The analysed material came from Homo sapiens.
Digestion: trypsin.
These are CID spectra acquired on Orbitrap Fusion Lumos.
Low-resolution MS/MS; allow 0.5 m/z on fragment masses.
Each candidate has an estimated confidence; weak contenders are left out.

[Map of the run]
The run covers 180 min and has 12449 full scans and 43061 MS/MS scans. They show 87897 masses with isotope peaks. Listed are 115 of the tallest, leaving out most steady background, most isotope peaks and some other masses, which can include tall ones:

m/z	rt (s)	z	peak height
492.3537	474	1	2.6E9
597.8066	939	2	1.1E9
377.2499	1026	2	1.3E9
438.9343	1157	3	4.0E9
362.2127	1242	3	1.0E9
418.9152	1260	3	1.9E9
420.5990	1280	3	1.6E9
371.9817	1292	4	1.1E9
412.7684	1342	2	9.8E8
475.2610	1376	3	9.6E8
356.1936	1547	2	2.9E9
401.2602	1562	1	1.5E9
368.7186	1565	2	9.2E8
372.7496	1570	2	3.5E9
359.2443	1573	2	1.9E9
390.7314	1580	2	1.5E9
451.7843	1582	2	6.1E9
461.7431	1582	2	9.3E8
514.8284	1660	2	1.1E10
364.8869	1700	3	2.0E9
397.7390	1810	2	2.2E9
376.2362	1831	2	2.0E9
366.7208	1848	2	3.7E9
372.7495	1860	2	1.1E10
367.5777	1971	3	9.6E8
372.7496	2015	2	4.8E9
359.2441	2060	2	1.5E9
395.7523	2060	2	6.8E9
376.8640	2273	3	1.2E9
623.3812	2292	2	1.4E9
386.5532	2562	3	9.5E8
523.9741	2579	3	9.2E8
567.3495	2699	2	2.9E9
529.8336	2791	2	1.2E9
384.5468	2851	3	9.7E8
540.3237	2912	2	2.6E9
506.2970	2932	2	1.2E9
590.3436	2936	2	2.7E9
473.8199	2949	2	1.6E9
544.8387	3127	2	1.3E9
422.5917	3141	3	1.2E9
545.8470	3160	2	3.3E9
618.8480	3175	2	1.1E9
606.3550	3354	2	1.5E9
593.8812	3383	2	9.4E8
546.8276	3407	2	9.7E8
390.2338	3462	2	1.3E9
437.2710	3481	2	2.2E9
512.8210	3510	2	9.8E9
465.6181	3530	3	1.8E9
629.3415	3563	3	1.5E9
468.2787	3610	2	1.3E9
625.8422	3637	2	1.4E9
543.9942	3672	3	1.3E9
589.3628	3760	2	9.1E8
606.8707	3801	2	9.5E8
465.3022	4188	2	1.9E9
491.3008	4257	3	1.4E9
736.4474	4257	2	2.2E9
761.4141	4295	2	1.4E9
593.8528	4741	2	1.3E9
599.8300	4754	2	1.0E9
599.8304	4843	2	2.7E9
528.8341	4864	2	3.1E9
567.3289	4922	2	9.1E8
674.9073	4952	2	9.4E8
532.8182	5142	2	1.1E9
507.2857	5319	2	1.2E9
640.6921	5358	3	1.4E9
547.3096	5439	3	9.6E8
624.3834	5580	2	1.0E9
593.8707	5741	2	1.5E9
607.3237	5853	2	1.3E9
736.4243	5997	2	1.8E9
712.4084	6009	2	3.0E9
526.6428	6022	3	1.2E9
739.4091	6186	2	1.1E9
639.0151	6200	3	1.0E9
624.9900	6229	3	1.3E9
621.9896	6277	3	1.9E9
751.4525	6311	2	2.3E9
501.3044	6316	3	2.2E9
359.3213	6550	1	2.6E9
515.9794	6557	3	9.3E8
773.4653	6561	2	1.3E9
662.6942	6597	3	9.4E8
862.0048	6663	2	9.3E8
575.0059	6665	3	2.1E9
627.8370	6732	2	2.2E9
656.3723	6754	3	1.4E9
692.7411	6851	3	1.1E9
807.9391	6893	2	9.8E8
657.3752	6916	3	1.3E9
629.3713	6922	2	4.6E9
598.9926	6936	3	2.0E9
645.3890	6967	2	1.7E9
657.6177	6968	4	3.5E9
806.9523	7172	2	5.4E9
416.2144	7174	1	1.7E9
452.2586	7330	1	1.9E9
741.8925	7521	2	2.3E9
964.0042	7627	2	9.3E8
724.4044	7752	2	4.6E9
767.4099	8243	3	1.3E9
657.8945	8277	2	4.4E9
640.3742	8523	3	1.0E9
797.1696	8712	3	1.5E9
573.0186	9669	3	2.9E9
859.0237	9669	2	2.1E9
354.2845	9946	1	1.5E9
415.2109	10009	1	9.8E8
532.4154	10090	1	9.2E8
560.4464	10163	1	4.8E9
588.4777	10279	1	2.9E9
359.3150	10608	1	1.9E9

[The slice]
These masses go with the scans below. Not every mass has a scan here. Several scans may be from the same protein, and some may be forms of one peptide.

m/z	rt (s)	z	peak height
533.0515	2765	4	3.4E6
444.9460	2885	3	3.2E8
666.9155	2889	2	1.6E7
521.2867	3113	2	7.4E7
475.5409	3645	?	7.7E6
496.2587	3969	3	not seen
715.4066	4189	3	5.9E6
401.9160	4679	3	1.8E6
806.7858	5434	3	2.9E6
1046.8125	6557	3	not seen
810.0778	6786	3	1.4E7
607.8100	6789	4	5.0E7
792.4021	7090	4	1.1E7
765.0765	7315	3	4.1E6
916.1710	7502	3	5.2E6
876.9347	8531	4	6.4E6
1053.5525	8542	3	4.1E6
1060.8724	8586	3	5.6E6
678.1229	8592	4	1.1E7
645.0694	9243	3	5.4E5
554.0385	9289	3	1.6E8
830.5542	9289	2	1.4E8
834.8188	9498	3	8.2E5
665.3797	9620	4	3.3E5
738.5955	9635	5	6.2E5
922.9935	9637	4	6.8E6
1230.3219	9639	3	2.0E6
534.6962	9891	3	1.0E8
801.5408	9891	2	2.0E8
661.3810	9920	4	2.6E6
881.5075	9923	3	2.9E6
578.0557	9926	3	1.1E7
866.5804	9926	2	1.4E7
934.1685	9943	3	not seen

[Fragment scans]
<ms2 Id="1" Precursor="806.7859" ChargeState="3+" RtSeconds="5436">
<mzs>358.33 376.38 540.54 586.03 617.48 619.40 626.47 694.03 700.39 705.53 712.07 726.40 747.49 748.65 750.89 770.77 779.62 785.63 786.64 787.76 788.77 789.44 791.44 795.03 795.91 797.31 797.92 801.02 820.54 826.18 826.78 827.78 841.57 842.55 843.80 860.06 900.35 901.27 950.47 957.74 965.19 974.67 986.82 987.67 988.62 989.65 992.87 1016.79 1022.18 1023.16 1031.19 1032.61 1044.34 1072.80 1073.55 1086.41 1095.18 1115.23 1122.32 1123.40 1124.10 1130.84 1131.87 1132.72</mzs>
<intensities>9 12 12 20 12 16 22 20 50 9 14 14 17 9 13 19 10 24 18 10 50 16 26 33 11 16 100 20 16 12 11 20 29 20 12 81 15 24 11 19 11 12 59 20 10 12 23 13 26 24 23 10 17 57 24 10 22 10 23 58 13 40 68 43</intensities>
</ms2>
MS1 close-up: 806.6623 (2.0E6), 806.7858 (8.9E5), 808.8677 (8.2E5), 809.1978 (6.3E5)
Fragment matches:
  376.38 y_1 +K[+229.1629]
  619.40 y_3 +NE
  1032.61 y_7
  860.06 y_11++
  974.67 y_13++ +ND
  1031.19 y_14++ +I
  700.39 b_4
  586.03 b_6++ +LK[+229.1629]
  694.03 b_8++ +SE
  750.89 b_9++ +N
  957.74 b_13++
  358.33 b_1 or y_1-H2O
  1022.18 b_14++ or y_14-H2O++
  801.02 prec-H2O+++
Rank 1: [+229.1629]-QINDLK[+229.1629]SENDALNEK[+229.1629], probability 0.99
Protein: Microtubule-associated tumor suppressor 1 (MTUS1, Q9ULD2)

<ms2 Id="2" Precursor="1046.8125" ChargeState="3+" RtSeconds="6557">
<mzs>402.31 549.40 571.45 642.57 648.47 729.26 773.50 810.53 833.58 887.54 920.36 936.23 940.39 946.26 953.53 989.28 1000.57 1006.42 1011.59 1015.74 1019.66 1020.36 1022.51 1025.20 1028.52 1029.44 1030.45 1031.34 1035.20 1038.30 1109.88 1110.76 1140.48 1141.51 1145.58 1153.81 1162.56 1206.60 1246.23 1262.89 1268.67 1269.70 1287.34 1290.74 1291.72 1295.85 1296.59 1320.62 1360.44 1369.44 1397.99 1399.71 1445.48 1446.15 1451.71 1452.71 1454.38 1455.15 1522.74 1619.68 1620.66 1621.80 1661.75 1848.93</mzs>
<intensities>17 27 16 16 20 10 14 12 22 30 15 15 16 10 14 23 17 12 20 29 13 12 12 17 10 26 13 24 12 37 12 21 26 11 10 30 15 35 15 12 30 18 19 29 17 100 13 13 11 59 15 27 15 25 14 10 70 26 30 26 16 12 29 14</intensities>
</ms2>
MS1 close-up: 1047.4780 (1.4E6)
Fragment matches:
  402.31 y_4
  549.40 y_5 +F
  648.47 y_6 +V
  833.58 y_8 +GQ
  1162.56 y_11 +NQS
  1290.74 y_13 +GA
  936.23 y_18++
  940.39 b_6
  1140.48 b_8 +SL
  1268.67 b_9 +Q
  1399.71 b_10 +M
  1619.68 b_12 +GY
  810.53 b_12++
  1848.93 b_14 +TQ
  953.53 b_15++ +G
  989.28 b_16++ +A
  1153.81 b_19++ +NQS
  1246.23 b_21++ +GQ
  1295.85 b_22++ +V
  1369.44 b_23++ +F
  1397.99 b_24++ +G
  1454.38 b_25++ +L
  1141.51 b_8 isotope
  1269.70 b_9 isotope
  1291.72 y_13 isotope
  1620.66 b_12 isotope
Rank 1: [+229.1629]-C[+57.0215]DNSSM[+15.9949]SLQMGYTQGANQSGQVFGLGR, probability 0.85 / none of these, probability 0.15
Protein: Calponin-2 (CNN2, Q99439)

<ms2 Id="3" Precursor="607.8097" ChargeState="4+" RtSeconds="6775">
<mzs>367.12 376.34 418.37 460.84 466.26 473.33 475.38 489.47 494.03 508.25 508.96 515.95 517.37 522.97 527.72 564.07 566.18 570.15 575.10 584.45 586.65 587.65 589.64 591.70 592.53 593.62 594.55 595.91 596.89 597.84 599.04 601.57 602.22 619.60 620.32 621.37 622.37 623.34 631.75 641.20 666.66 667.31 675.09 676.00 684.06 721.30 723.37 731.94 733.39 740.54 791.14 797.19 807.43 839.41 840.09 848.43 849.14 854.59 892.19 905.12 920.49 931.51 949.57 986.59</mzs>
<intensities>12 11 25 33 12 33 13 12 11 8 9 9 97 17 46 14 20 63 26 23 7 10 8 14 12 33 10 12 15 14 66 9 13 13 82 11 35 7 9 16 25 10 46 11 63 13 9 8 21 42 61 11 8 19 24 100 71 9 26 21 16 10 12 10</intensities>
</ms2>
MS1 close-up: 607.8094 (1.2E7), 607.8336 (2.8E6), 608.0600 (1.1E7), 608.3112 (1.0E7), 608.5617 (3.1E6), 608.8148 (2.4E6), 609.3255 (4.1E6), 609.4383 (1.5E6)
Fragment matches:
  508.25 y_4
  622.37 y_5 +N
  721.30 y_6 +V
  515.95 y_9++ +GHD
  584.45 y_10++ +H
  684.06 y_12++ +QA
  740.54 y_13++ +L
  791.14 y_14++ +T
  527.72 y_14+++
  905.12 y_16++ +LD
  473.33 b_2 +[+229.1629]-DQ
  620.32 b_3 +F
  733.39 b_4 +L
  949.57 b_6 +DT
  797.19 b_12++
  854.59 b_13++ +D
  570.15 b_13+++
  931.51 b_6-H2O
  848.43 b_5 or y_15++
  621.37 b_3 isotope
  623.34 y_5 isotope
Rank 1: [+229.1629]-DQFLDTLQAHGHDVNSFVR, probability 0.99
Protein: Condensin complex subunit 1 (NCAPD2, Q15021)

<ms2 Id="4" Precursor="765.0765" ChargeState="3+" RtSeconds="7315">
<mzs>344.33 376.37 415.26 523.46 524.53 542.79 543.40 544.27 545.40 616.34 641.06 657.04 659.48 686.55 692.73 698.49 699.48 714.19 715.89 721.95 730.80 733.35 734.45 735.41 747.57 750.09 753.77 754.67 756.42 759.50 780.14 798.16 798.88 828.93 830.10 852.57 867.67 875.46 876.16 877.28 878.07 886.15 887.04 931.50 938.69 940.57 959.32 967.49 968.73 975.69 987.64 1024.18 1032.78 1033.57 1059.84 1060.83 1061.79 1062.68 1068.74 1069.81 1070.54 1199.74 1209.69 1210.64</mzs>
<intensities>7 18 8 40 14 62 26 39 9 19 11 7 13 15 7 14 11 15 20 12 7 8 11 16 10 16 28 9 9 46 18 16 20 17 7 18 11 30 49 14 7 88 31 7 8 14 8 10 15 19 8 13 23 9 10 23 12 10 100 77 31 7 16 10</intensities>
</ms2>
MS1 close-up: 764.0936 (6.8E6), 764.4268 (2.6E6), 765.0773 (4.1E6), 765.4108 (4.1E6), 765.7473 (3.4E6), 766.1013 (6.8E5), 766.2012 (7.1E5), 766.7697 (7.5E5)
Fragment matches:
  376.37 y_1 +K[+229.1629]
  523.46 y_2 +F
  735.41 y_4 +PD
  1199.74 y_8
  875.46 y_13++
  975.69 y_15++ +AE
  344.33 b_1 +[+229.1629]-N
  415.26 b_2 +A
  544.27 b_3 +E
  867.67 b_6 +PLI
  616.34 b_9++ +NLD[+21.9819]
  780.14 b_12++ +VNN
  828.93 b_13++ +P
  886.15 b_14++ +D
  714.19 y_10++ or b_11-H2O++
  759.50 prec-H2O+++
  524.53 y_2 isotope
  545.40 b_3 isotope
Rank 1: [+229.1629]-NAEPLINLDVNNPDFK[+229.1629] + a sodium ion in place of a proton (+21.982 Da) (site open), probability 0.90
Protein: RNA transcription, translation and transport factor protein (RTRAF, Q9Y224)

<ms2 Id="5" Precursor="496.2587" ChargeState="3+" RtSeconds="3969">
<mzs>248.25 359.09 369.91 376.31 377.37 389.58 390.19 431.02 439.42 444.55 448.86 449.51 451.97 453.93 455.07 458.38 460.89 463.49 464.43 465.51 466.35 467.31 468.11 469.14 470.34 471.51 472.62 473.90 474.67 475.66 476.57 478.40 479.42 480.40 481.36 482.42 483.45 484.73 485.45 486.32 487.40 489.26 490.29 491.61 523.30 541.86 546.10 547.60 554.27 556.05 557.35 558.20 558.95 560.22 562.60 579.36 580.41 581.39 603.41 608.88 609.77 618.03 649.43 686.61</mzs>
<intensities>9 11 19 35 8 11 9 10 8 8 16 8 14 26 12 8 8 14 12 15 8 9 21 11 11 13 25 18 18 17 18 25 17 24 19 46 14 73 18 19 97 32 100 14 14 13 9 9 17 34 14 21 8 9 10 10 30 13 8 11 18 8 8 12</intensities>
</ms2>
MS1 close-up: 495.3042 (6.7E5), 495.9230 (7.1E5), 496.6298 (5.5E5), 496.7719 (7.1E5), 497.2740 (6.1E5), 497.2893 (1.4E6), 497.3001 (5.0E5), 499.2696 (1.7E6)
Fragment matches:
  376.31 y_1 +K[+229.1629]
  523.30 y_2 +F
  580.41 y_3 +G
  390.19 b_1 +[+229.1629]-C[+57.0215]
  489.26 b_2 +V
  649.43 b_3 +C[+57.0215]
  453.93 b_5++ +EQ
  482.42 b_6++ +G
  556.05 b_7++ +F
  490.29 prec-H2O+++
  377.37 y_1 isotope
  581.39 y_3 isotope
Rank 1: [+229.1629]-C[+57.0215]VC[+57.0215]EQGFK[+229.1629] picked at isotope +1, probability 0.99
Protein: Tenascin (TNC, P24821)

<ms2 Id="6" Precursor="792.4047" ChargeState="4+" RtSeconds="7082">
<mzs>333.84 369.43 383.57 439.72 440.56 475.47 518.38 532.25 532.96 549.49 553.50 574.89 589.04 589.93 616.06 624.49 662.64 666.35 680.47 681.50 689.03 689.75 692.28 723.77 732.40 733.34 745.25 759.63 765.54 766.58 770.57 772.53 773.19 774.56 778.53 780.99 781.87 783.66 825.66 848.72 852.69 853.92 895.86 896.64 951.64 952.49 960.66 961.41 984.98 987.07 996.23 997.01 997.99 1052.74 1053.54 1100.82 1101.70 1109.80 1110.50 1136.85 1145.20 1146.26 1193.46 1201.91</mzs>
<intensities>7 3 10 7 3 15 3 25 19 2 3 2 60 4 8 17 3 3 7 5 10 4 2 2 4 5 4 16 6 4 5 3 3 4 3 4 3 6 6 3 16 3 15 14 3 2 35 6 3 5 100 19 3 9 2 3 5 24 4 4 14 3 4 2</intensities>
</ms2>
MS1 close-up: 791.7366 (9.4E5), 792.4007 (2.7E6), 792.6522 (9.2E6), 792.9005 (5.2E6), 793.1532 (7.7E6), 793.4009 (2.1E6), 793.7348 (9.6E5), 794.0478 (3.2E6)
Fragment matches:
  759.63 y_14++
  852.69 y_16++ +DA
  895.86 y_17++ +S
  960.66 y_18++ +E
  996.23 y_19++ +A
  1052.74 y_20++ +I
  1109.80 y_21++ +N
  1145.20 y_22++ +A
  666.35 b_4
  765.54 b_5 +V
  383.57 b_5++
  475.47 b_7++ +LA
  532.25 b_8++ +N
  589.04 b_9++ +I
  624.49 b_10++ +A
  689.03 b_11++ +E
  825.66 b_14++ +SDA
  984.98 b_17++ +GVY
Rank 1: [+229.1629]-GHELVLANIAESDAGVYTC[+57.0215]HAANLAGQR, probability 0.99
Protein: Inactive tyrosine-protein kinase 7 (PTK7, Q13308)

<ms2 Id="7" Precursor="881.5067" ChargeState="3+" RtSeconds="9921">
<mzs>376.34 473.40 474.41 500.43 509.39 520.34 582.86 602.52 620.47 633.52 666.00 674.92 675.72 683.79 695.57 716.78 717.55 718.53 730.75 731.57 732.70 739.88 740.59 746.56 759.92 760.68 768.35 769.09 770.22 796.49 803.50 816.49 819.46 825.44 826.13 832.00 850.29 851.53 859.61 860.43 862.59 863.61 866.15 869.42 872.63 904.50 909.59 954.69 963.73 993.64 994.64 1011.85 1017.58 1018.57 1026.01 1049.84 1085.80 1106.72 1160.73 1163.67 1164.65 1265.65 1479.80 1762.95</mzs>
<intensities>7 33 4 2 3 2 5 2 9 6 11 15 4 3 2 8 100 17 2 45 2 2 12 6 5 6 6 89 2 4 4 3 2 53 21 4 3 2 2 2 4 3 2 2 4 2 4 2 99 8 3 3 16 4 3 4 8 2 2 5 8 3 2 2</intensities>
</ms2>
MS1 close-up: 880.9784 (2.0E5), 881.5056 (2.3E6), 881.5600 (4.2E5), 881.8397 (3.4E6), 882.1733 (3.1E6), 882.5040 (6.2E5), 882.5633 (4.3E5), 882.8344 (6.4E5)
Fragment matches:
  376.34 y_1 +K[+229.1629]
  473.40 y_2 +P
  620.47 y_3 +F
  717.55 y_4 +P
  993.64 y_6 +LY
  803.50 b_5
  904.50 b_6 +T
  1017.58 b_7 +I
  1164.65 b_8 +F
  1265.65 b_9 +T
  633.52 b_9++
  1479.80 b_11 +TI
  740.59 b_11++
  769.09 b_12++ +G
  825.44 b_13++ +L
  1762.95 b_14 +L
  963.73 b_15++ +Y
  1085.80 b_17++ +PF
  602.52 y_3-H2O
  862.59 y_5-H2O
  674.92 b_10-H2O++
  731.57 b_11-H2O++
  759.92 b_12-H2O++
  816.49 b_13-H2O++
  954.69 b_15-H2O++
  474.41 y_2 isotope
  718.53 y_4 isotope
  994.64 y_6 isotope
  1018.57 b_7 isotope
Rank 1: [+229.1629]-SNMIQTIFTTIGLLYPFPK[+229.1629], probability 0.99
Protein: Tenascin (TNC, P24821)

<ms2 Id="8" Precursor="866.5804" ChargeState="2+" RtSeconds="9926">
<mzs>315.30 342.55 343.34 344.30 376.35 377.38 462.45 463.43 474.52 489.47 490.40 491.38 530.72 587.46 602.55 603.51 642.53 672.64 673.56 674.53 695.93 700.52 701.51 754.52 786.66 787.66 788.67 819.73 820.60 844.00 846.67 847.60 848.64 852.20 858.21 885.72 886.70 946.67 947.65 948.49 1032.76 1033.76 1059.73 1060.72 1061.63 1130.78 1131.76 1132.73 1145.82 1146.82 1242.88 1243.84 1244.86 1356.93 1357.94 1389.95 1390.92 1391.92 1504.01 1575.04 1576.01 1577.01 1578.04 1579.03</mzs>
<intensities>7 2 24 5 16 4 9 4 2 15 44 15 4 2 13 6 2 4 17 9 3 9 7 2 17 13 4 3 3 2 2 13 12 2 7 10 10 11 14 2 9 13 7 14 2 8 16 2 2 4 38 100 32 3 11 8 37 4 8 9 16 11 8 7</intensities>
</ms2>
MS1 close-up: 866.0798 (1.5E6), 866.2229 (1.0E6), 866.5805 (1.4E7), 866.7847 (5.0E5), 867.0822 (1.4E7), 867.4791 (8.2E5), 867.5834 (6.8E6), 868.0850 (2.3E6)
Fragment matches:
  376.35 y_1 +K[+229.1629]
  489.47 y_2 +L
  602.55 y_3 +L
  673.56 y_4 +A
  786.66 y_5 +L
  885.72 y_6 +V
  1032.76 y_7 +F
  1145.82 y_8 +L
  1242.88 y_9 +P
  1389.95 y_10 +F
  343.34 b_1 +[+229.1629]-L
  490.40 b_2 +F
  587.46 b_3 +P
  700.52 b_4 +L
  847.60 b_5 +F
  946.67 b_6 +V
  1059.73 b_7 +L
  1130.78 b_8 +A
  1243.84 b_9 +L
  1356.93 b_10 +L
  315.30 a_1
  462.45 a_2
  672.64 a_4
  377.38 y_1 isotope
  491.38 b_2 isotope
  603.51 y_3 isotope
  674.53 y_4 isotope
  1244.86 b_9 isotope
Rank 1: [+229.1629]-LFPLFVLALLK[+229.1629], probability 0.99
Protein: Protein transport protein Sec24A (SEC24A, O95486)

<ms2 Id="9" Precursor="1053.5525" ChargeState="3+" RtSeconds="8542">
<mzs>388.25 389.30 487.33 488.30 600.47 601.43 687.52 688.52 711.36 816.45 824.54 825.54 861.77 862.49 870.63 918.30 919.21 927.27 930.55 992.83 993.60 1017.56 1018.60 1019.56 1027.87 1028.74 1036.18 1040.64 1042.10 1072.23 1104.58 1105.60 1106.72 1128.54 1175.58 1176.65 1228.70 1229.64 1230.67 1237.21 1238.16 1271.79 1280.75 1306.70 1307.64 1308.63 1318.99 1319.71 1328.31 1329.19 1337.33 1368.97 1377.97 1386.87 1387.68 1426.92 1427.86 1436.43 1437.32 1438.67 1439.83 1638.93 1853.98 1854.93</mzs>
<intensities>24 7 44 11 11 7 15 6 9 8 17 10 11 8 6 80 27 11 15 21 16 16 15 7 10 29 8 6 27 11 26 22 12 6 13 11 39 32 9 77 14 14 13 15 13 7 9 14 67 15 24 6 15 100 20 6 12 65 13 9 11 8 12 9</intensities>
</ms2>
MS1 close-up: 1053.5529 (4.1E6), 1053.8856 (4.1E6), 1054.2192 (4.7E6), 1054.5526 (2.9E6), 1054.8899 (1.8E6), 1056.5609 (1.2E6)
Fragment matches:
  388.25 y_3 +VNR
  487.33 y_4 +V
  600.47 y_5 +L
  687.52 y_6 +S
  816.45 y_7 +E
  930.55 y_8 +N
  1017.56 y_9 +S
  1104.58 y_10 +S
  1175.58 y_11 +A
  1306.70 y_12 +M
  711.36 b_5
  824.54 b_6 +I
  1040.64 b_8 +SE
  1228.70 b_10 +ST
  1638.93 b_14
  870.63 b_15++ +T
  927.27 b_16++ +I
  992.83 b_17++ +M
  861.77 b_15-H2O++
  918.30 b_16-H2O++
  1426.92 b_26-H2O++
  389.30 y_3 isotope
  488.30 y_4 isotope
  688.52 y_6 isotope
  1105.60 y_10 isotope
  1176.65 y_11 isotope
  1229.64 b_10 isotope
  1307.64 y_12 isotope
Rank 1: [+229.1629]-IDGPVISESTPIAETIMASSNESLVVNR, probability 0.99
Protein: Lamina-associated polypeptide 2, isoforms beta/gamma (TMPO, P42167)

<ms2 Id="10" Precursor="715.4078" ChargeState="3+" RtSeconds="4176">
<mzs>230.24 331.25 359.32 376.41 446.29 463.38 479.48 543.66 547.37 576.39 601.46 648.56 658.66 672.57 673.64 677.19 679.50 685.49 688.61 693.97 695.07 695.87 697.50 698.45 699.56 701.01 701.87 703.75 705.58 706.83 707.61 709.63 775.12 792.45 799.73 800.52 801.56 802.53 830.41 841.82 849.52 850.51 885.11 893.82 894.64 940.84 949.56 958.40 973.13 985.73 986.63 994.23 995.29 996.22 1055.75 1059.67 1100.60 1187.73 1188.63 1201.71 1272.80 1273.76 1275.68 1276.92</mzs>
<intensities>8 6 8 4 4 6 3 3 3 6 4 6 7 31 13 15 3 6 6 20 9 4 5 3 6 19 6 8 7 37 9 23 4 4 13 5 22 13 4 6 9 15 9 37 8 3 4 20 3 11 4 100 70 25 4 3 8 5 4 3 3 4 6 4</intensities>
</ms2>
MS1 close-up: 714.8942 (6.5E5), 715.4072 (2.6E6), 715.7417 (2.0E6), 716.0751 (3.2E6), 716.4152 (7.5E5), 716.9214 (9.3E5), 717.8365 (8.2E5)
Fragment matches:
  376.41 y_1 +K[+229.1629]
  463.38 y_2 +S
  576.39 y_3 +L
  801.56 y_5 +PQ
  479.48 y_6++ +R
  648.56 y_9++ +PLQ
  677.19 y_10++ +G
  799.73 y_13++ +GTS
  893.82 y_15++ +ST
  547.37 b_3 +[+229.1629]-EST
  792.45 b_6 +GTS
  849.52 b_7 +G
  1059.67 b_9 +PL
  1187.73 b_10 +Q
  672.57 b_11++ +R
  885.11 b_15++
  331.25 a_1
  709.63 prec-H2O+++
  802.53 y_5 isotope
  1188.63 b_10 isotope
Rank 1: [+229.1629]-ESTGTSGPLQRPQLSK[+229.1629], probability 0.99
Protein: Non-homologous end-joining factor 1 (NHEJ1, Q9H9Q4)

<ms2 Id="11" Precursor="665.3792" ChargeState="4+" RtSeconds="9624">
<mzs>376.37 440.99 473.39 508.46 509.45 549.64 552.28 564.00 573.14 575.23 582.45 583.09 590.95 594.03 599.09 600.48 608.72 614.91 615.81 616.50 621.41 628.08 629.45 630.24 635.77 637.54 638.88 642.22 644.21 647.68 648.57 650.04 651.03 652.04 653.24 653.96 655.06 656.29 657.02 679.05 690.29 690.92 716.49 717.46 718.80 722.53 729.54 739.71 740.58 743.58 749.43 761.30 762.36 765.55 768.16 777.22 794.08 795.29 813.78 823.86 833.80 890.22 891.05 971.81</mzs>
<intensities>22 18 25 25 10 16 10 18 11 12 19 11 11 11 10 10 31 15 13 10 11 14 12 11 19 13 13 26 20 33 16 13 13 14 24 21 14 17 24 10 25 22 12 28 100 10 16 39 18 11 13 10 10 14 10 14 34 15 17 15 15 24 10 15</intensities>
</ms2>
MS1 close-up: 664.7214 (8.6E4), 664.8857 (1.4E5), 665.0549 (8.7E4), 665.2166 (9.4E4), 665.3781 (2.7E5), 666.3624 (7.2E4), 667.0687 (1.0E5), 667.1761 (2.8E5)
Relative to scan 7, the neutral mass is about 15.99 Da heavier. Shared peaks include that scan's y_1, y_2 and y_4. Moved by the same mass, divided by the ion's charge: scan 7's b_12++ to 777.22, b_15++ to 971.81.
Fragment matches:
  376.37 y_1 +K[+229.1629]
  473.39 y_2 +P
  717.46 y_4 +PF
  638.88 y_9++
  813.78 y_12++ +FTT
  777.22 b_12++
  890.22 b_14++ +LL
  971.81 b_15++ +Y
  739.71 b_11-H2O++ or y_11++
Rank 1: [+229.1629]-SNM[+15.9949]IQTIFTTIGLLYPFPK[+229.1629], probability 0.90
Protein: Tenascin (TNC, P24821)

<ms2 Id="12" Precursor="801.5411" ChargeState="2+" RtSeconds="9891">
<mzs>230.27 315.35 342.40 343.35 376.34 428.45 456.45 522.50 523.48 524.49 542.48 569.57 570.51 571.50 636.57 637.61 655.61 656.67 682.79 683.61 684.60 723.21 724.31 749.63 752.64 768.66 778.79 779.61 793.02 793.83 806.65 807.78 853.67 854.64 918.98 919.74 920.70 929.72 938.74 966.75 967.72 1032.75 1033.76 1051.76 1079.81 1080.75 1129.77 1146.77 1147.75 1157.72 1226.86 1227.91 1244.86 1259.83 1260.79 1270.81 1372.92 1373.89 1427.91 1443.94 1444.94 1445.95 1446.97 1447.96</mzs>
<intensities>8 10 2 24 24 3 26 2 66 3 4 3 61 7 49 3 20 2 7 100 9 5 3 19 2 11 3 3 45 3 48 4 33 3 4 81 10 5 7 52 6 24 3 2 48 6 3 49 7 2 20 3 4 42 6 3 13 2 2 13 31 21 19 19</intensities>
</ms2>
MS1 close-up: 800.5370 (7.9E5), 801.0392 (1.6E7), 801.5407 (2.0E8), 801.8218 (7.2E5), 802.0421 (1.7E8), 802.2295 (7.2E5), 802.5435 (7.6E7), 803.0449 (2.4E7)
Fragment matches:
  376.34 y_1 +K[+229.1629]
  523.48 y_2 +F
  636.57 y_3 +I
  749.63 y_4 +L
  806.65 y_5 +G
  919.74 y_6 +L
  1032.75 y_7 +I
  1146.77 y_8 +N
  1259.83 y_9 +L
  343.35 b_1 +[+229.1629]-L
  456.45 b_2 +L
  570.51 b_3 +N
  683.61 b_4 +I
  853.67 b_6 +LG
  966.75 b_7 +L
  1079.81 b_8 +I
  1226.86 b_9 +F
  1129.77 y_8-NH3
  779.61 b_5-NH3
  315.35 a_1
  428.45 a_2
  542.48 a_3
  655.61 a_4
  768.66 a_5
  938.74 a_7
  1051.76 a_8
  793.02 prec-H2O++
  524.49 y_2 isotope
  571.50 b_3 isotope
  637.61 y_3 isotope
  684.60 b_4 isotope
  807.78 y_5 isotope
  854.64 b_6 isotope
  920.70 y_6 isotope
  967.72 b_7 isotope
  1033.76 y_7 isotope
  1080.75 b_8 isotope
  1147.75 y_8 isotope
  1227.91 b_9 isotope
  1260.79 y_9 isotope
Rank 1: [+229.1629]-LLNILGLIFK[+229.1629], probability 0.99
Protein: Condensin complex subunit 1 (NCAPD2, Q15021)

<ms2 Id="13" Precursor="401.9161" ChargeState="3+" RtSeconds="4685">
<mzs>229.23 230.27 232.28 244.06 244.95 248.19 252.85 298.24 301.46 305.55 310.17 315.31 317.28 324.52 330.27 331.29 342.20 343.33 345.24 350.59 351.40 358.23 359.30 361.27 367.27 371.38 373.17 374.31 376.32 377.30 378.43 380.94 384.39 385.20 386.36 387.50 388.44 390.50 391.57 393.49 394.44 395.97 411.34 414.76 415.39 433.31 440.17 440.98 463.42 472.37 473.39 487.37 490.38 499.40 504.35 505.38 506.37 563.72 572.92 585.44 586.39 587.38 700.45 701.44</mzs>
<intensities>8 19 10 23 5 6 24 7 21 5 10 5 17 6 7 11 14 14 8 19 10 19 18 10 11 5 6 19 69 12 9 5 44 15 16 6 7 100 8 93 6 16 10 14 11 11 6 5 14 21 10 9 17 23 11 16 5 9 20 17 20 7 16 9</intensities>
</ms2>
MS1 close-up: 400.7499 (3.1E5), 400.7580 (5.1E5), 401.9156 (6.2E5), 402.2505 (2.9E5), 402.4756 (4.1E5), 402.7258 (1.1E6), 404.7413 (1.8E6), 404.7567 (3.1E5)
Fragment matches:
  376.32 y_1 +K[+229.1629]
  505.38 y_2 +E
  393.49 y_5++ +ALP
  317.28 b_1 +[+229.1629]-S
  414.76 b_6++
  390.50 a_2
  358.23 y_4++ or y_1-H2O
  377.30 y_1 isotope
  506.37 y_2 isotope
Rank 1: [+229.1629]-STALPEK[+229.1629], probability 0.80 / [+229.1629]-RAGWAGK[+229.1629], probability 0.10
More than one sequence is compatible with the scan.
Protein: Microtubule-associated serine/threonine-protein kinase 4 (MAST4, O15021), if the peptide is right

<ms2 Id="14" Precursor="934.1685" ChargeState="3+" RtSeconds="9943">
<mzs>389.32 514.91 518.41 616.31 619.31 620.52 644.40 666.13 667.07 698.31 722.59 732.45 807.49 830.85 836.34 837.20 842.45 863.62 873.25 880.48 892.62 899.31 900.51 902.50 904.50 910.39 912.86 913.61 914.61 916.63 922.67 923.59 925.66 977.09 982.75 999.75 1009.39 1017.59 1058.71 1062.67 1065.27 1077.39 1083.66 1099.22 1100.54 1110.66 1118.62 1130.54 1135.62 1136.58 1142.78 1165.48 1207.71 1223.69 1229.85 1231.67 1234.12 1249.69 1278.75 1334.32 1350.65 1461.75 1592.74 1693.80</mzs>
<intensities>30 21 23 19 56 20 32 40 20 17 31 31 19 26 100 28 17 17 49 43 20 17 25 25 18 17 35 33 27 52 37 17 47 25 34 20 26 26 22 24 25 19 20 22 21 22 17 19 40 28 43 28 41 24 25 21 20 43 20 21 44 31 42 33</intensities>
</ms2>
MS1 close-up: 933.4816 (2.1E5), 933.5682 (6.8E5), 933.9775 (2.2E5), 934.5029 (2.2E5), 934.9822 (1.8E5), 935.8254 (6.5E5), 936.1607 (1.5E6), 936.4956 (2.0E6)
Fragment matches:
  873.25 y_8
  1017.59 y_10 +SG
  1130.54 y_11 +L
  698.31 b_5
  900.51 b_7 +AM
  1100.54 b_9 +AE
  1231.67 b_10 +M
  722.59 b_12++ +VL
  836.34 b_14++ +QV
  892.62 b_15++ +L
  1142.78 b_20++
  1083.66 b_9-NH3
Rank 1: [+229.1629]-NAVLAAMAEMVLQVLSGDQLEAAAR, probability 0.90
Protein: Condensin complex subunit 1 (NCAPD2, Q15021)

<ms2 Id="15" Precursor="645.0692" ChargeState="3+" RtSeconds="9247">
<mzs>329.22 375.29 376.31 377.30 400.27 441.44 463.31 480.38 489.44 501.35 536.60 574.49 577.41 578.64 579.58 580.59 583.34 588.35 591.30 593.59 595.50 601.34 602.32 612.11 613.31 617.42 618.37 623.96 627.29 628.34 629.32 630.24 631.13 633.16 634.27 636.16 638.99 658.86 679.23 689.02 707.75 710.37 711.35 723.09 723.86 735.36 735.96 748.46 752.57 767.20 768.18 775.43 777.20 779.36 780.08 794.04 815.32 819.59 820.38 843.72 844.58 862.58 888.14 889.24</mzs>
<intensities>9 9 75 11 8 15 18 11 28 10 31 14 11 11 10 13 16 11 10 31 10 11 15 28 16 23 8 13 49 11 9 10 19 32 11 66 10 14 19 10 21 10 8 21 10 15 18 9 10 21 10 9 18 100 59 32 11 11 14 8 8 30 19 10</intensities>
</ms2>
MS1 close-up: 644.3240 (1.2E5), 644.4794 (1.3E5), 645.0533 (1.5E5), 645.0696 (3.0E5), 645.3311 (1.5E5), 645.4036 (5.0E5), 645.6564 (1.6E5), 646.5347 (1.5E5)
Fragment matches:
  376.31 y_1 +K[+229.1629]
  489.44 y_2 +L
  617.42 y_3 +Q
  748.46 y_4 +M
  536.60 y_7++ +PIL
  636.16 y_9++ +SI
  862.58 b_6
  480.38 b_7++ +P
  593.59 b_9++ +IL
  723.09 b_11++ +MQ
  779.36 b_12++ +L
  377.30 y_1 isotope
  618.37 y_3 isotope
Rank 1: [+229.1629]-TLAFSIPILMQLK[+229.1629], probability 0.99
Protein: Probable ATP-dependent RNA helicase DDX52 (DDX52, Q9Y2R4)

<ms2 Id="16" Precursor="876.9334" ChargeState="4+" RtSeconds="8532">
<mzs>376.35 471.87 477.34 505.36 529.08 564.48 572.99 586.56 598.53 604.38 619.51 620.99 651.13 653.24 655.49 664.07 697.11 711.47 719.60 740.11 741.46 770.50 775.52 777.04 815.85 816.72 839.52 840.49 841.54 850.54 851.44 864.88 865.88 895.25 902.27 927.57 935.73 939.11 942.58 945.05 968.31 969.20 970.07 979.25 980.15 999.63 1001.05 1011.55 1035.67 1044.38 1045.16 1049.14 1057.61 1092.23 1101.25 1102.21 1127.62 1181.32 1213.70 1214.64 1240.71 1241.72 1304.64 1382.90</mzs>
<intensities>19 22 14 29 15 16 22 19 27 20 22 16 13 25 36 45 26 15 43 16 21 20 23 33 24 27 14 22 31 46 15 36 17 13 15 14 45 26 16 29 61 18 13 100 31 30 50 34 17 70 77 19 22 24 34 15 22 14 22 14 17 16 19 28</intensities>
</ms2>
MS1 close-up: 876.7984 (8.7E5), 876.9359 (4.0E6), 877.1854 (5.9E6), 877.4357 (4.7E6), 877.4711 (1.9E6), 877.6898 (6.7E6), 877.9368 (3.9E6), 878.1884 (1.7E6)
Fragment matches:
  376.35 y_1 +K[+229.1629]
  505.36 y_2 +E
  604.38 y_3 +V
  741.46 y_4 +H
  651.13 y_9++
  719.60 y_10++ +H
  777.04 y_11++ +D
  850.54 y_12++ +F
  935.73 y_14++ +IG
  979.25 y_15++ +S
  1044.38 y_16++ +M
  1101.25 y_17++ +I
  1181.32 y_18++ +C[+57.0215]
  655.49 b_4
  770.50 b_5 +D
  841.54 b_6 +A
  942.58 b_7 +T
  1057.61 b_8 +D
  1304.64 b_10 +SC[+57.0215]
  1382.90 b_23++
  1001.05 b_25+++ +HV
  1127.62 b_9-NH3
  586.56 y_13+++ or y_3-H2O
  653.24 y_15+++ or b_10++
Rank 1: [+229.1629]-IQAIDATDSC[+57.0215]IMSIGFDHMEGLEHVEK[+229.1629], probability 0.99
Protein: ATP synthase subunit s, mitochondrial (DMAC2L, Q99766)

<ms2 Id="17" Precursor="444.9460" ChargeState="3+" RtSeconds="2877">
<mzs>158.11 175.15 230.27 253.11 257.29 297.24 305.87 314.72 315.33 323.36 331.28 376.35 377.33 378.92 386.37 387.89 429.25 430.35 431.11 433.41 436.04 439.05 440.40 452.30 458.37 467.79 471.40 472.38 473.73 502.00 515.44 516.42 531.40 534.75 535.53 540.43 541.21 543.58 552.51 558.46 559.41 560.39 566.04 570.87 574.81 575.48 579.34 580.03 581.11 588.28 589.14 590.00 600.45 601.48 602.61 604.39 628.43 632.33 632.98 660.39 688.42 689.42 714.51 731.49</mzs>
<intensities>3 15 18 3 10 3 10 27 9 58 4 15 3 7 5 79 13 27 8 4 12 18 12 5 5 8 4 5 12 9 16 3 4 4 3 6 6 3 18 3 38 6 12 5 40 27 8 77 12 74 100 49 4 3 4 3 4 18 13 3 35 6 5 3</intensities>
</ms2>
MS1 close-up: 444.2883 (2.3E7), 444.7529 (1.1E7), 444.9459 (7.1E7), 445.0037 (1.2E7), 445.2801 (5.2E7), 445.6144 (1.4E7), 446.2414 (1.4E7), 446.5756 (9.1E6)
Fragment matches:
  175.15 y_1 +R
  323.36 y_3++ +IK[+229.1629]
  387.89 y_4++ +E
  452.30 y_5++ +E
  502.00 y_6++ +V
  331.28 b_1 +[+229.1629]-T
  430.35 b_2 +V
  559.41 b_3 +E
  688.42 b_4 +E
  580.03 b_6++ +IK[+229.1629]
  515.44 y_2-NH3
  531.40 a_3
  439.05 prec-H2O+++
  516.42 y_2-NH3 isotope
  560.39 b_3 isotope
  689.42 b_4 isotope
Rank 1: [+229.1629]-TVEEIK[+229.1629]R, probability 0.95
Protein: Lysophosphatidylcholine acyltransferase 1 (LPCAT1, Q8NF37)

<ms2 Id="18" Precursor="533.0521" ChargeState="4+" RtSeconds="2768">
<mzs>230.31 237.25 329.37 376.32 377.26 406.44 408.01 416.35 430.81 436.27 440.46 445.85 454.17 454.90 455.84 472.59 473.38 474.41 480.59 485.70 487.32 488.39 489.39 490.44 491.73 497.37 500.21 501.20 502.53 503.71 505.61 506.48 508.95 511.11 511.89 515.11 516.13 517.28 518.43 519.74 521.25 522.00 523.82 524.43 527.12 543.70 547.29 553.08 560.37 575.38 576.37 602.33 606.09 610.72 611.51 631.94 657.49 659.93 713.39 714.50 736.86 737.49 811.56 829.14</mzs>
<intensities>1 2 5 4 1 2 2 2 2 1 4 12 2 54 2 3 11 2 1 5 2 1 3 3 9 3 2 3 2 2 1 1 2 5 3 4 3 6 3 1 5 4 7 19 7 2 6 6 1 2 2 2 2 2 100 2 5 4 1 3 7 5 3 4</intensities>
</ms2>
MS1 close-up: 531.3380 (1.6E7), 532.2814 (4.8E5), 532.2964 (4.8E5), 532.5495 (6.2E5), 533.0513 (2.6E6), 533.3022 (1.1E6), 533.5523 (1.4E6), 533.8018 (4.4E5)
Fragment matches:
  376.32 y_1 +K[+229.1629]
  473.38 y_2 +P
  657.49 y_4 +PS
  811.56 y_6 +PG
  454.90 y_7++ +P
  611.51 b_10++
  659.93 b_11++ +P
  829.14 b_15++
  445.85 y_7-H2O++
  377.26 y_1 isotope
  474.41 y_2 isotope
Rank 1: [+229.1629]-TQSRPGGPPNPPGPSPK[+229.1629], probability 0.99
Protein: Protein Wiz (WIZ, O95785)

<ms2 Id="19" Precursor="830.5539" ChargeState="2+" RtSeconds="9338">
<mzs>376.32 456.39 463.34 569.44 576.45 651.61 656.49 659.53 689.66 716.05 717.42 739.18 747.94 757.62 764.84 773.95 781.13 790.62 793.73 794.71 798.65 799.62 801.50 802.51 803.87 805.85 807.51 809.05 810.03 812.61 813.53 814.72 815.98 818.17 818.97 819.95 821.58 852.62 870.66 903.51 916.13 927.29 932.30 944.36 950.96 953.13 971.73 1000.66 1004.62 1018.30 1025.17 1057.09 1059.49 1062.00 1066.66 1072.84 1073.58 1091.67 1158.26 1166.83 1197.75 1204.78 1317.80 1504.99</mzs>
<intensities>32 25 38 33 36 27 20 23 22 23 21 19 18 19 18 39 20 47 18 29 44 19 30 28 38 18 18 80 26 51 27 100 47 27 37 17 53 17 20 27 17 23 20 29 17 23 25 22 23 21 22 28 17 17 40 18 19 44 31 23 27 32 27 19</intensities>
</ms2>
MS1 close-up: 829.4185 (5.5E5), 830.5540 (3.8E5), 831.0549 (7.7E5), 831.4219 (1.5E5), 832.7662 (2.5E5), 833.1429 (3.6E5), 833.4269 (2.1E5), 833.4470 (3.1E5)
Fragment matches:
  376.32 y_1 +K[+229.1629]
  463.34 y_2 +S
  576.45 y_3 +L
  790.62 y_5 +TL
  903.51 y_6 +L
  1004.62 y_7 +T
  1091.67 y_8 +S
  1204.78 y_9 +L
  1317.80 y_10 +L
  659.53 y_10++
  456.39 b_2 +[+229.1629]-LL
  569.44 b_3 +L
  656.49 b_4 +S
  757.62 b_5 +T
  870.66 b_6 +L
  971.73 b_7 +T
  1197.75 b_9 +LL
  852.62 b_6-H2O
  1066.66 b_8-H2O
  821.58 prec-H2O++
Rank 1: [+229.1629]-LLLSTLTLLSK[+229.1629], probability 0.99
Protein: Glucosamine 6-phosphate N-acetyltransferase (GNPNAT1, Q96EK6)

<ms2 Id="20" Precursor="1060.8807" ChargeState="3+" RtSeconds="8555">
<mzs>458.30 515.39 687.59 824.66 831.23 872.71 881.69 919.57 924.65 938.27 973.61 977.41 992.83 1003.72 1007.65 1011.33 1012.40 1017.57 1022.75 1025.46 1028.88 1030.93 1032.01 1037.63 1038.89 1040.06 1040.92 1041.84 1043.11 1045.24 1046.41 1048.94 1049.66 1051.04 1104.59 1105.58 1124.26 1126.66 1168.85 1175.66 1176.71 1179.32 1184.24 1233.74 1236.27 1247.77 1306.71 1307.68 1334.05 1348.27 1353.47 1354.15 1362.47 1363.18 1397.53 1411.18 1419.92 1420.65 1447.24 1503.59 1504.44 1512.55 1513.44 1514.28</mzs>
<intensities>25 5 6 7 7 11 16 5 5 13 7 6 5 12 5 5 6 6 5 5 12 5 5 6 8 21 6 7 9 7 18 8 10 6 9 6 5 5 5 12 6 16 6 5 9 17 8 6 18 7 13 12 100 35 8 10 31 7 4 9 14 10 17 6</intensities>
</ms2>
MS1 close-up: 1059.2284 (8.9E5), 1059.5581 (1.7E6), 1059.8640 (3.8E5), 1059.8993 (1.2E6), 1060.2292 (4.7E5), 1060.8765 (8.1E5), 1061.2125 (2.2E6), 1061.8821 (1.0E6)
Fragment matches: none made
Rank 1: not identified

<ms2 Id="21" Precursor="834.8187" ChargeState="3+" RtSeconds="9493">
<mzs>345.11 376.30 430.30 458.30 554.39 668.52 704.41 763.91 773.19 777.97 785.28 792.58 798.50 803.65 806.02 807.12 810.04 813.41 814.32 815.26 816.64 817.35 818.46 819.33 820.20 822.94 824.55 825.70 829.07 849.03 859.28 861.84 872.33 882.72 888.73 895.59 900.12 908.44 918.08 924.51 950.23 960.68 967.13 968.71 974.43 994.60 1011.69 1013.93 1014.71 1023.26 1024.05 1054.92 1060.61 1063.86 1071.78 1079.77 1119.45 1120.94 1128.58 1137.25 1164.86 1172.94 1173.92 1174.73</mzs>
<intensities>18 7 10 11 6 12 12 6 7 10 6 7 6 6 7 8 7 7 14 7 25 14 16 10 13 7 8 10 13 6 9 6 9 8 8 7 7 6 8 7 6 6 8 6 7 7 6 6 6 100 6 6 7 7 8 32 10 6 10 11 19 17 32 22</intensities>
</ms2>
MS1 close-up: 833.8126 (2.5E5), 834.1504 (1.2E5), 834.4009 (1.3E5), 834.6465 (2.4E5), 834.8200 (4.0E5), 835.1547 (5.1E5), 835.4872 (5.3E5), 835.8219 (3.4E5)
Fragment matches:
  704.41 y_6
  918.08 y_15++
  1023.26 y_17++ +PI
  1079.77 y_18++ +I
  345.11 b_1 +[+229.1629]-D
  458.30 b_2 +I
  668.52 b_4 +PI
  900.12 b_13++
  1071.78 b_16++ +PVF
  1164.86 b_18++ +VS
  994.60 b_7-H2O
  430.30 a_2
  829.07 prec-H2O+++
Rank 1: [+229.1629]-DIPIWGTLIQYIRPVFVSR, probability 0.99
Protein: Lysophosphatidylcholine acyltransferase 1 (LPCAT1, Q8NF37)

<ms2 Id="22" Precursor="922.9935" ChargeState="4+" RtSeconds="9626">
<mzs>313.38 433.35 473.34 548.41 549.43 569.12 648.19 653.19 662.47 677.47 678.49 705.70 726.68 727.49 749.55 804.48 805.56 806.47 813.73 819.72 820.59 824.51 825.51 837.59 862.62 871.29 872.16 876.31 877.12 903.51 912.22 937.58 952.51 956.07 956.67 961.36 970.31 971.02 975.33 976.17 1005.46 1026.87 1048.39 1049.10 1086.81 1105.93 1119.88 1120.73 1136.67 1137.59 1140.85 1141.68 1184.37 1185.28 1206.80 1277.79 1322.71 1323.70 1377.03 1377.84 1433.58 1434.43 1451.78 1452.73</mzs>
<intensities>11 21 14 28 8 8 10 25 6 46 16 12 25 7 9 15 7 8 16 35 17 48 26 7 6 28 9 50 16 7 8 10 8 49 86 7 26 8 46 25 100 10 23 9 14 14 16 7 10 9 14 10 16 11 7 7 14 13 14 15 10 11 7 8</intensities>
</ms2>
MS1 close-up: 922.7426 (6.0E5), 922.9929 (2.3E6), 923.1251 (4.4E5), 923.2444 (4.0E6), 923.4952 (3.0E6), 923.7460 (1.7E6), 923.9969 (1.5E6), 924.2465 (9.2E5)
Fragment matches:
  433.35 y_2 +GK[+229.1629]
  548.41 y_3 +D
  677.47 y_4 +E
  824.51 y_5 +F
  937.58 y_6 +L
  648.19 y_7++ +K[+229.1629]
  705.70 y_8++ +D
  813.73 y_10++ +ES
  871.29 y_11++ +D
  970.31 y_13++ +VV
  1026.87 y_14++ +L
  1119.88 y_15++ +W
  1184.37 y_16++ +E
  473.34 b_2 +[+229.1629]-QD
  837.59 b_6
  952.51 b_7 +D
  1136.67 b_9 +LA
  569.12 b_9++
  1322.71 b_11 +SV
  1451.78 b_12 +E
  726.68 b_12++
  819.72 b_13++ +W
  876.31 b_14++ +L
  975.33 b_16++ +VV
  1140.85 b_19++ +DES
  1377.03 b_21++ +DK[+229.1629]
  1433.58 b_22++ +L
  806.47 y_5-H2O
  1206.80 b_10-NH3
  549.43 y_3 isotope
  678.49 y_4 isotope
  825.51 y_5 isotope
  1137.59 b_9 isotope
  1323.70 b_11 isotope
  1452.73 b_12 isotope
Rank 1: [+229.1629]-QDPPGIDLASVEWLVVDESDK[+229.1629]LFEDGK[+229.1629], probability 0.99
Protein: Probable ATP-dependent RNA helicase DDX52 (DDX52, Q9Y2R4)

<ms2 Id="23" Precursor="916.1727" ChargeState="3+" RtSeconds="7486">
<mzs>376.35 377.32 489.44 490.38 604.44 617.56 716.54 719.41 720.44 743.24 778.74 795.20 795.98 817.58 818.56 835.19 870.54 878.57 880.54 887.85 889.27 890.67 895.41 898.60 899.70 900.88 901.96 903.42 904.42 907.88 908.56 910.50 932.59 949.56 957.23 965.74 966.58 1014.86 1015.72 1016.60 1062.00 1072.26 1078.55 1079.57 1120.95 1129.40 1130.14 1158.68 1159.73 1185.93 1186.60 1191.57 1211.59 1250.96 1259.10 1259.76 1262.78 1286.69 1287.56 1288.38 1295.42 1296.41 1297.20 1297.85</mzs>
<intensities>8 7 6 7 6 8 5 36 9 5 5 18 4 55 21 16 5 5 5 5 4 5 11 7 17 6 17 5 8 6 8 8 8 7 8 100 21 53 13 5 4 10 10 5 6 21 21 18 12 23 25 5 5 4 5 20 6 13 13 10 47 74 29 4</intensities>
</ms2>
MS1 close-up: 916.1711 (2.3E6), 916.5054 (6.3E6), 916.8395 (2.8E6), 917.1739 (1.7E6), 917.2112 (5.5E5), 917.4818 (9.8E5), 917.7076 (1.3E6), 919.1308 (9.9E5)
Fragment matches:
  376.35 y_1 +K[+229.1629]
  489.44 y_2 +L
  617.56 y_4 +GA
  716.54 y_5 +V
  817.58 y_6 +T
  932.59 y_7 +D
  1158.68 y_9 +PE
  743.24 y_12++ +VAR
  778.74 y_13++ +A
  835.19 y_14++ +L
  899.70 y_15++ +E
  1014.86 y_17++ +TE
  1072.26 y_18++ +D
  1129.40 y_19++ +N
  1185.93 y_20++ +L
  490.38 b_2 +[+229.1629]-FL
  604.44 b_3 +N
  719.41 b_4 +D
  949.56 b_6 +TE
  1078.55 b_7 +E
  1191.57 b_8 +L
  1262.78 b_9 +A
  795.20 b_12++ +VAR
  965.74 b_15++ +PED
  1186.60 b_20++
  910.50 prec-H2O+++
  720.44 b_4 isotope
  818.56 y_6 isotope
  1079.57 b_7 isotope
  1159.73 y_9 isotope
Rank 1: [+229.1629]-FLNDTEELAVARPEDTVGALK[+229.1629], probability 0.99
Protein: Transmembrane and ubiquitin-like domain-containing protein 2 (TMUB2, Q71RG4)

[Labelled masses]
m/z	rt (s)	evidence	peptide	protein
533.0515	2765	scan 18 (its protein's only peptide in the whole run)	[+229.1629]-TQSRPGGPPNPPGPSPK[+229.1629]	WIZ (rests on one peptide)
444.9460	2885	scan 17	[+229.1629]-TVEEIK[+229.1629]R	LPCAT1
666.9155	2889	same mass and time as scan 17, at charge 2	[+229.1629]-TVEEIK[+229.1629]R	LPCAT1
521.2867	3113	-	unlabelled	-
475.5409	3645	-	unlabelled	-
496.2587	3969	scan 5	[+229.1629]-C[+57.0215]VC[+57.0215]EQGFK[+229.1629] picked at isotope +1	TNC
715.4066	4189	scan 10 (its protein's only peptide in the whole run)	[+229.1629]-ESTGTSGPLQRPQLSK[+229.1629]	NHEJ1 (rests on one peptide)
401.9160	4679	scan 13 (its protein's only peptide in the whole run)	[+229.1629]-STALPEK[+229.1629] (uncertain)	MAST4, if the peptide is right (rests on one peptide)
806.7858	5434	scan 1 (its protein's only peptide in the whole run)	[+229.1629]-QINDLK[+229.1629]SENDALNEK[+229.1629]	MTUS1 (rests on one peptide)
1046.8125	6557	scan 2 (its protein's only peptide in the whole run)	[+229.1629]-C[+57.0215]DNSSM[+15.9949]SLQMGYTQGANQSGQVFGLGR	CNN2 (rests on one peptide)
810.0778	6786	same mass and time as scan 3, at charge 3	[+229.1629]-DQFLDTLQAHGHDVNSFVR	NCAPD2
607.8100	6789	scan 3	[+229.1629]-DQFLDTLQAHGHDVNSFVR	NCAPD2
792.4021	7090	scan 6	[+229.1629]-GHELVLANIAESDAGVYTC[+57.0215]HAANLAGQR	PTK7
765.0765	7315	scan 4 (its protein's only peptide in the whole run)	[+229.1629]-NAEPLINLDVNNPDFK[+229.1629] with a sodium ion in place of a proton (+21.982 Da) (unlocalised)	RTRAF (rests on one peptide)
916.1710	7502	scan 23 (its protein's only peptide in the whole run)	[+229.1629]-FLNDTEELAVARPEDTVGALK[+229.1629]	TMUB2 (rests on one peptide)
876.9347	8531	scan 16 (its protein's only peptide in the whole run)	[+229.1629]-IQAIDATDSC[+57.0215]IMSIGFDHMEGLEHVEK[+229.1629]	DMAC2L (rests on one peptide)
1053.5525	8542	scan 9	[+229.1629]-IDGPVISESTPIAETIMASSNESLVVNR	TMPO
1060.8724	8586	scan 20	unlabelled	-
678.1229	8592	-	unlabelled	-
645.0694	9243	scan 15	[+229.1629]-TLAFSIPILMQLK[+229.1629]	DDX52
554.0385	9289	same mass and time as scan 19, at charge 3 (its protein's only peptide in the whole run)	[+229.1629]-LLLSTLTLLSK[+229.1629]	GNPNAT1 (rests on one peptide)
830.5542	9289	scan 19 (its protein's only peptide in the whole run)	[+229.1629]-LLLSTLTLLSK[+229.1629]	GNPNAT1 (rests on one peptide)
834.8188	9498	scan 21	[+229.1629]-DIPIWGTLIQYIRPVFVSR	LPCAT1
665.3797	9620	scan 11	[+229.1629]-SNM[+15.9949]IQTIFTTIGLLYPFPK[+229.1629]	TNC
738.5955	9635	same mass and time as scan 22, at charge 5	[+229.1629]-QDPPGIDLASVEWLVVDESDK[+229.1629]LFEDGK[+229.1629]	DDX52
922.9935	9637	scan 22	[+229.1629]-QDPPGIDLASVEWLVVDESDK[+229.1629]LFEDGK[+229.1629]	DDX52
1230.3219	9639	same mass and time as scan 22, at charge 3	[+229.1629]-QDPPGIDLASVEWLVVDESDK[+229.1629]LFEDGK[+229.1629]	DDX52
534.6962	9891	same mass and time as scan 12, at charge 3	[+229.1629]-LLNILGLIFK[+229.1629]	NCAPD2
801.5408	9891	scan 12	[+229.1629]-LLNILGLIFK[+229.1629]	NCAPD2
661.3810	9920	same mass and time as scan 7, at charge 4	[+229.1629]-SNMIQTIFTTIGLLYPFPK[+229.1629]	TNC
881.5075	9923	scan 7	[+229.1629]-SNMIQTIFTTIGLLYPFPK[+229.1629]	TNC
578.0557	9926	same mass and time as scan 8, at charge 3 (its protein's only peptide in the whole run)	[+229.1629]-LFPLFVLALLK[+229.1629]	SEC24A (rests on one peptide)
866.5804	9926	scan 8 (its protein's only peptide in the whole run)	[+229.1629]-LFPLFVLALLK[+229.1629]	SEC24A (rests on one peptide)
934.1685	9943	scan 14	[+229.1629]-NAVLAAMAEMVLQVLSGDQLEAAAR	NCAPD2

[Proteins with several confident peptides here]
- Scans 3, 12 and 14: 3 peptides of Condensin complex subunit 1 (NCAPD2, Q15021). These scans cover residues 335-359, 363-381 and 562-571 of its 1401 residues.
- Scans 5, 7 and 11: 2 peptides of Tenascin (TNC, P24821). These scans cover residues 454-461 and 1964-1982 of its 2201 residues.
- Scans 15 and 22: 2 peptides of Probable ATP-dependent RNA helicase DDX52 (DDX52, Q9Y2R4). These scans cover residues 216-228 and 302-328 of its 599 residues.
- Scans 17 and 21: 2 peptides of Lysophosphatidylcholine acyltransferase 1 (LPCAT1, Q8NF37). These scans cover residues 159-177 and 186-192 of its 534 residues.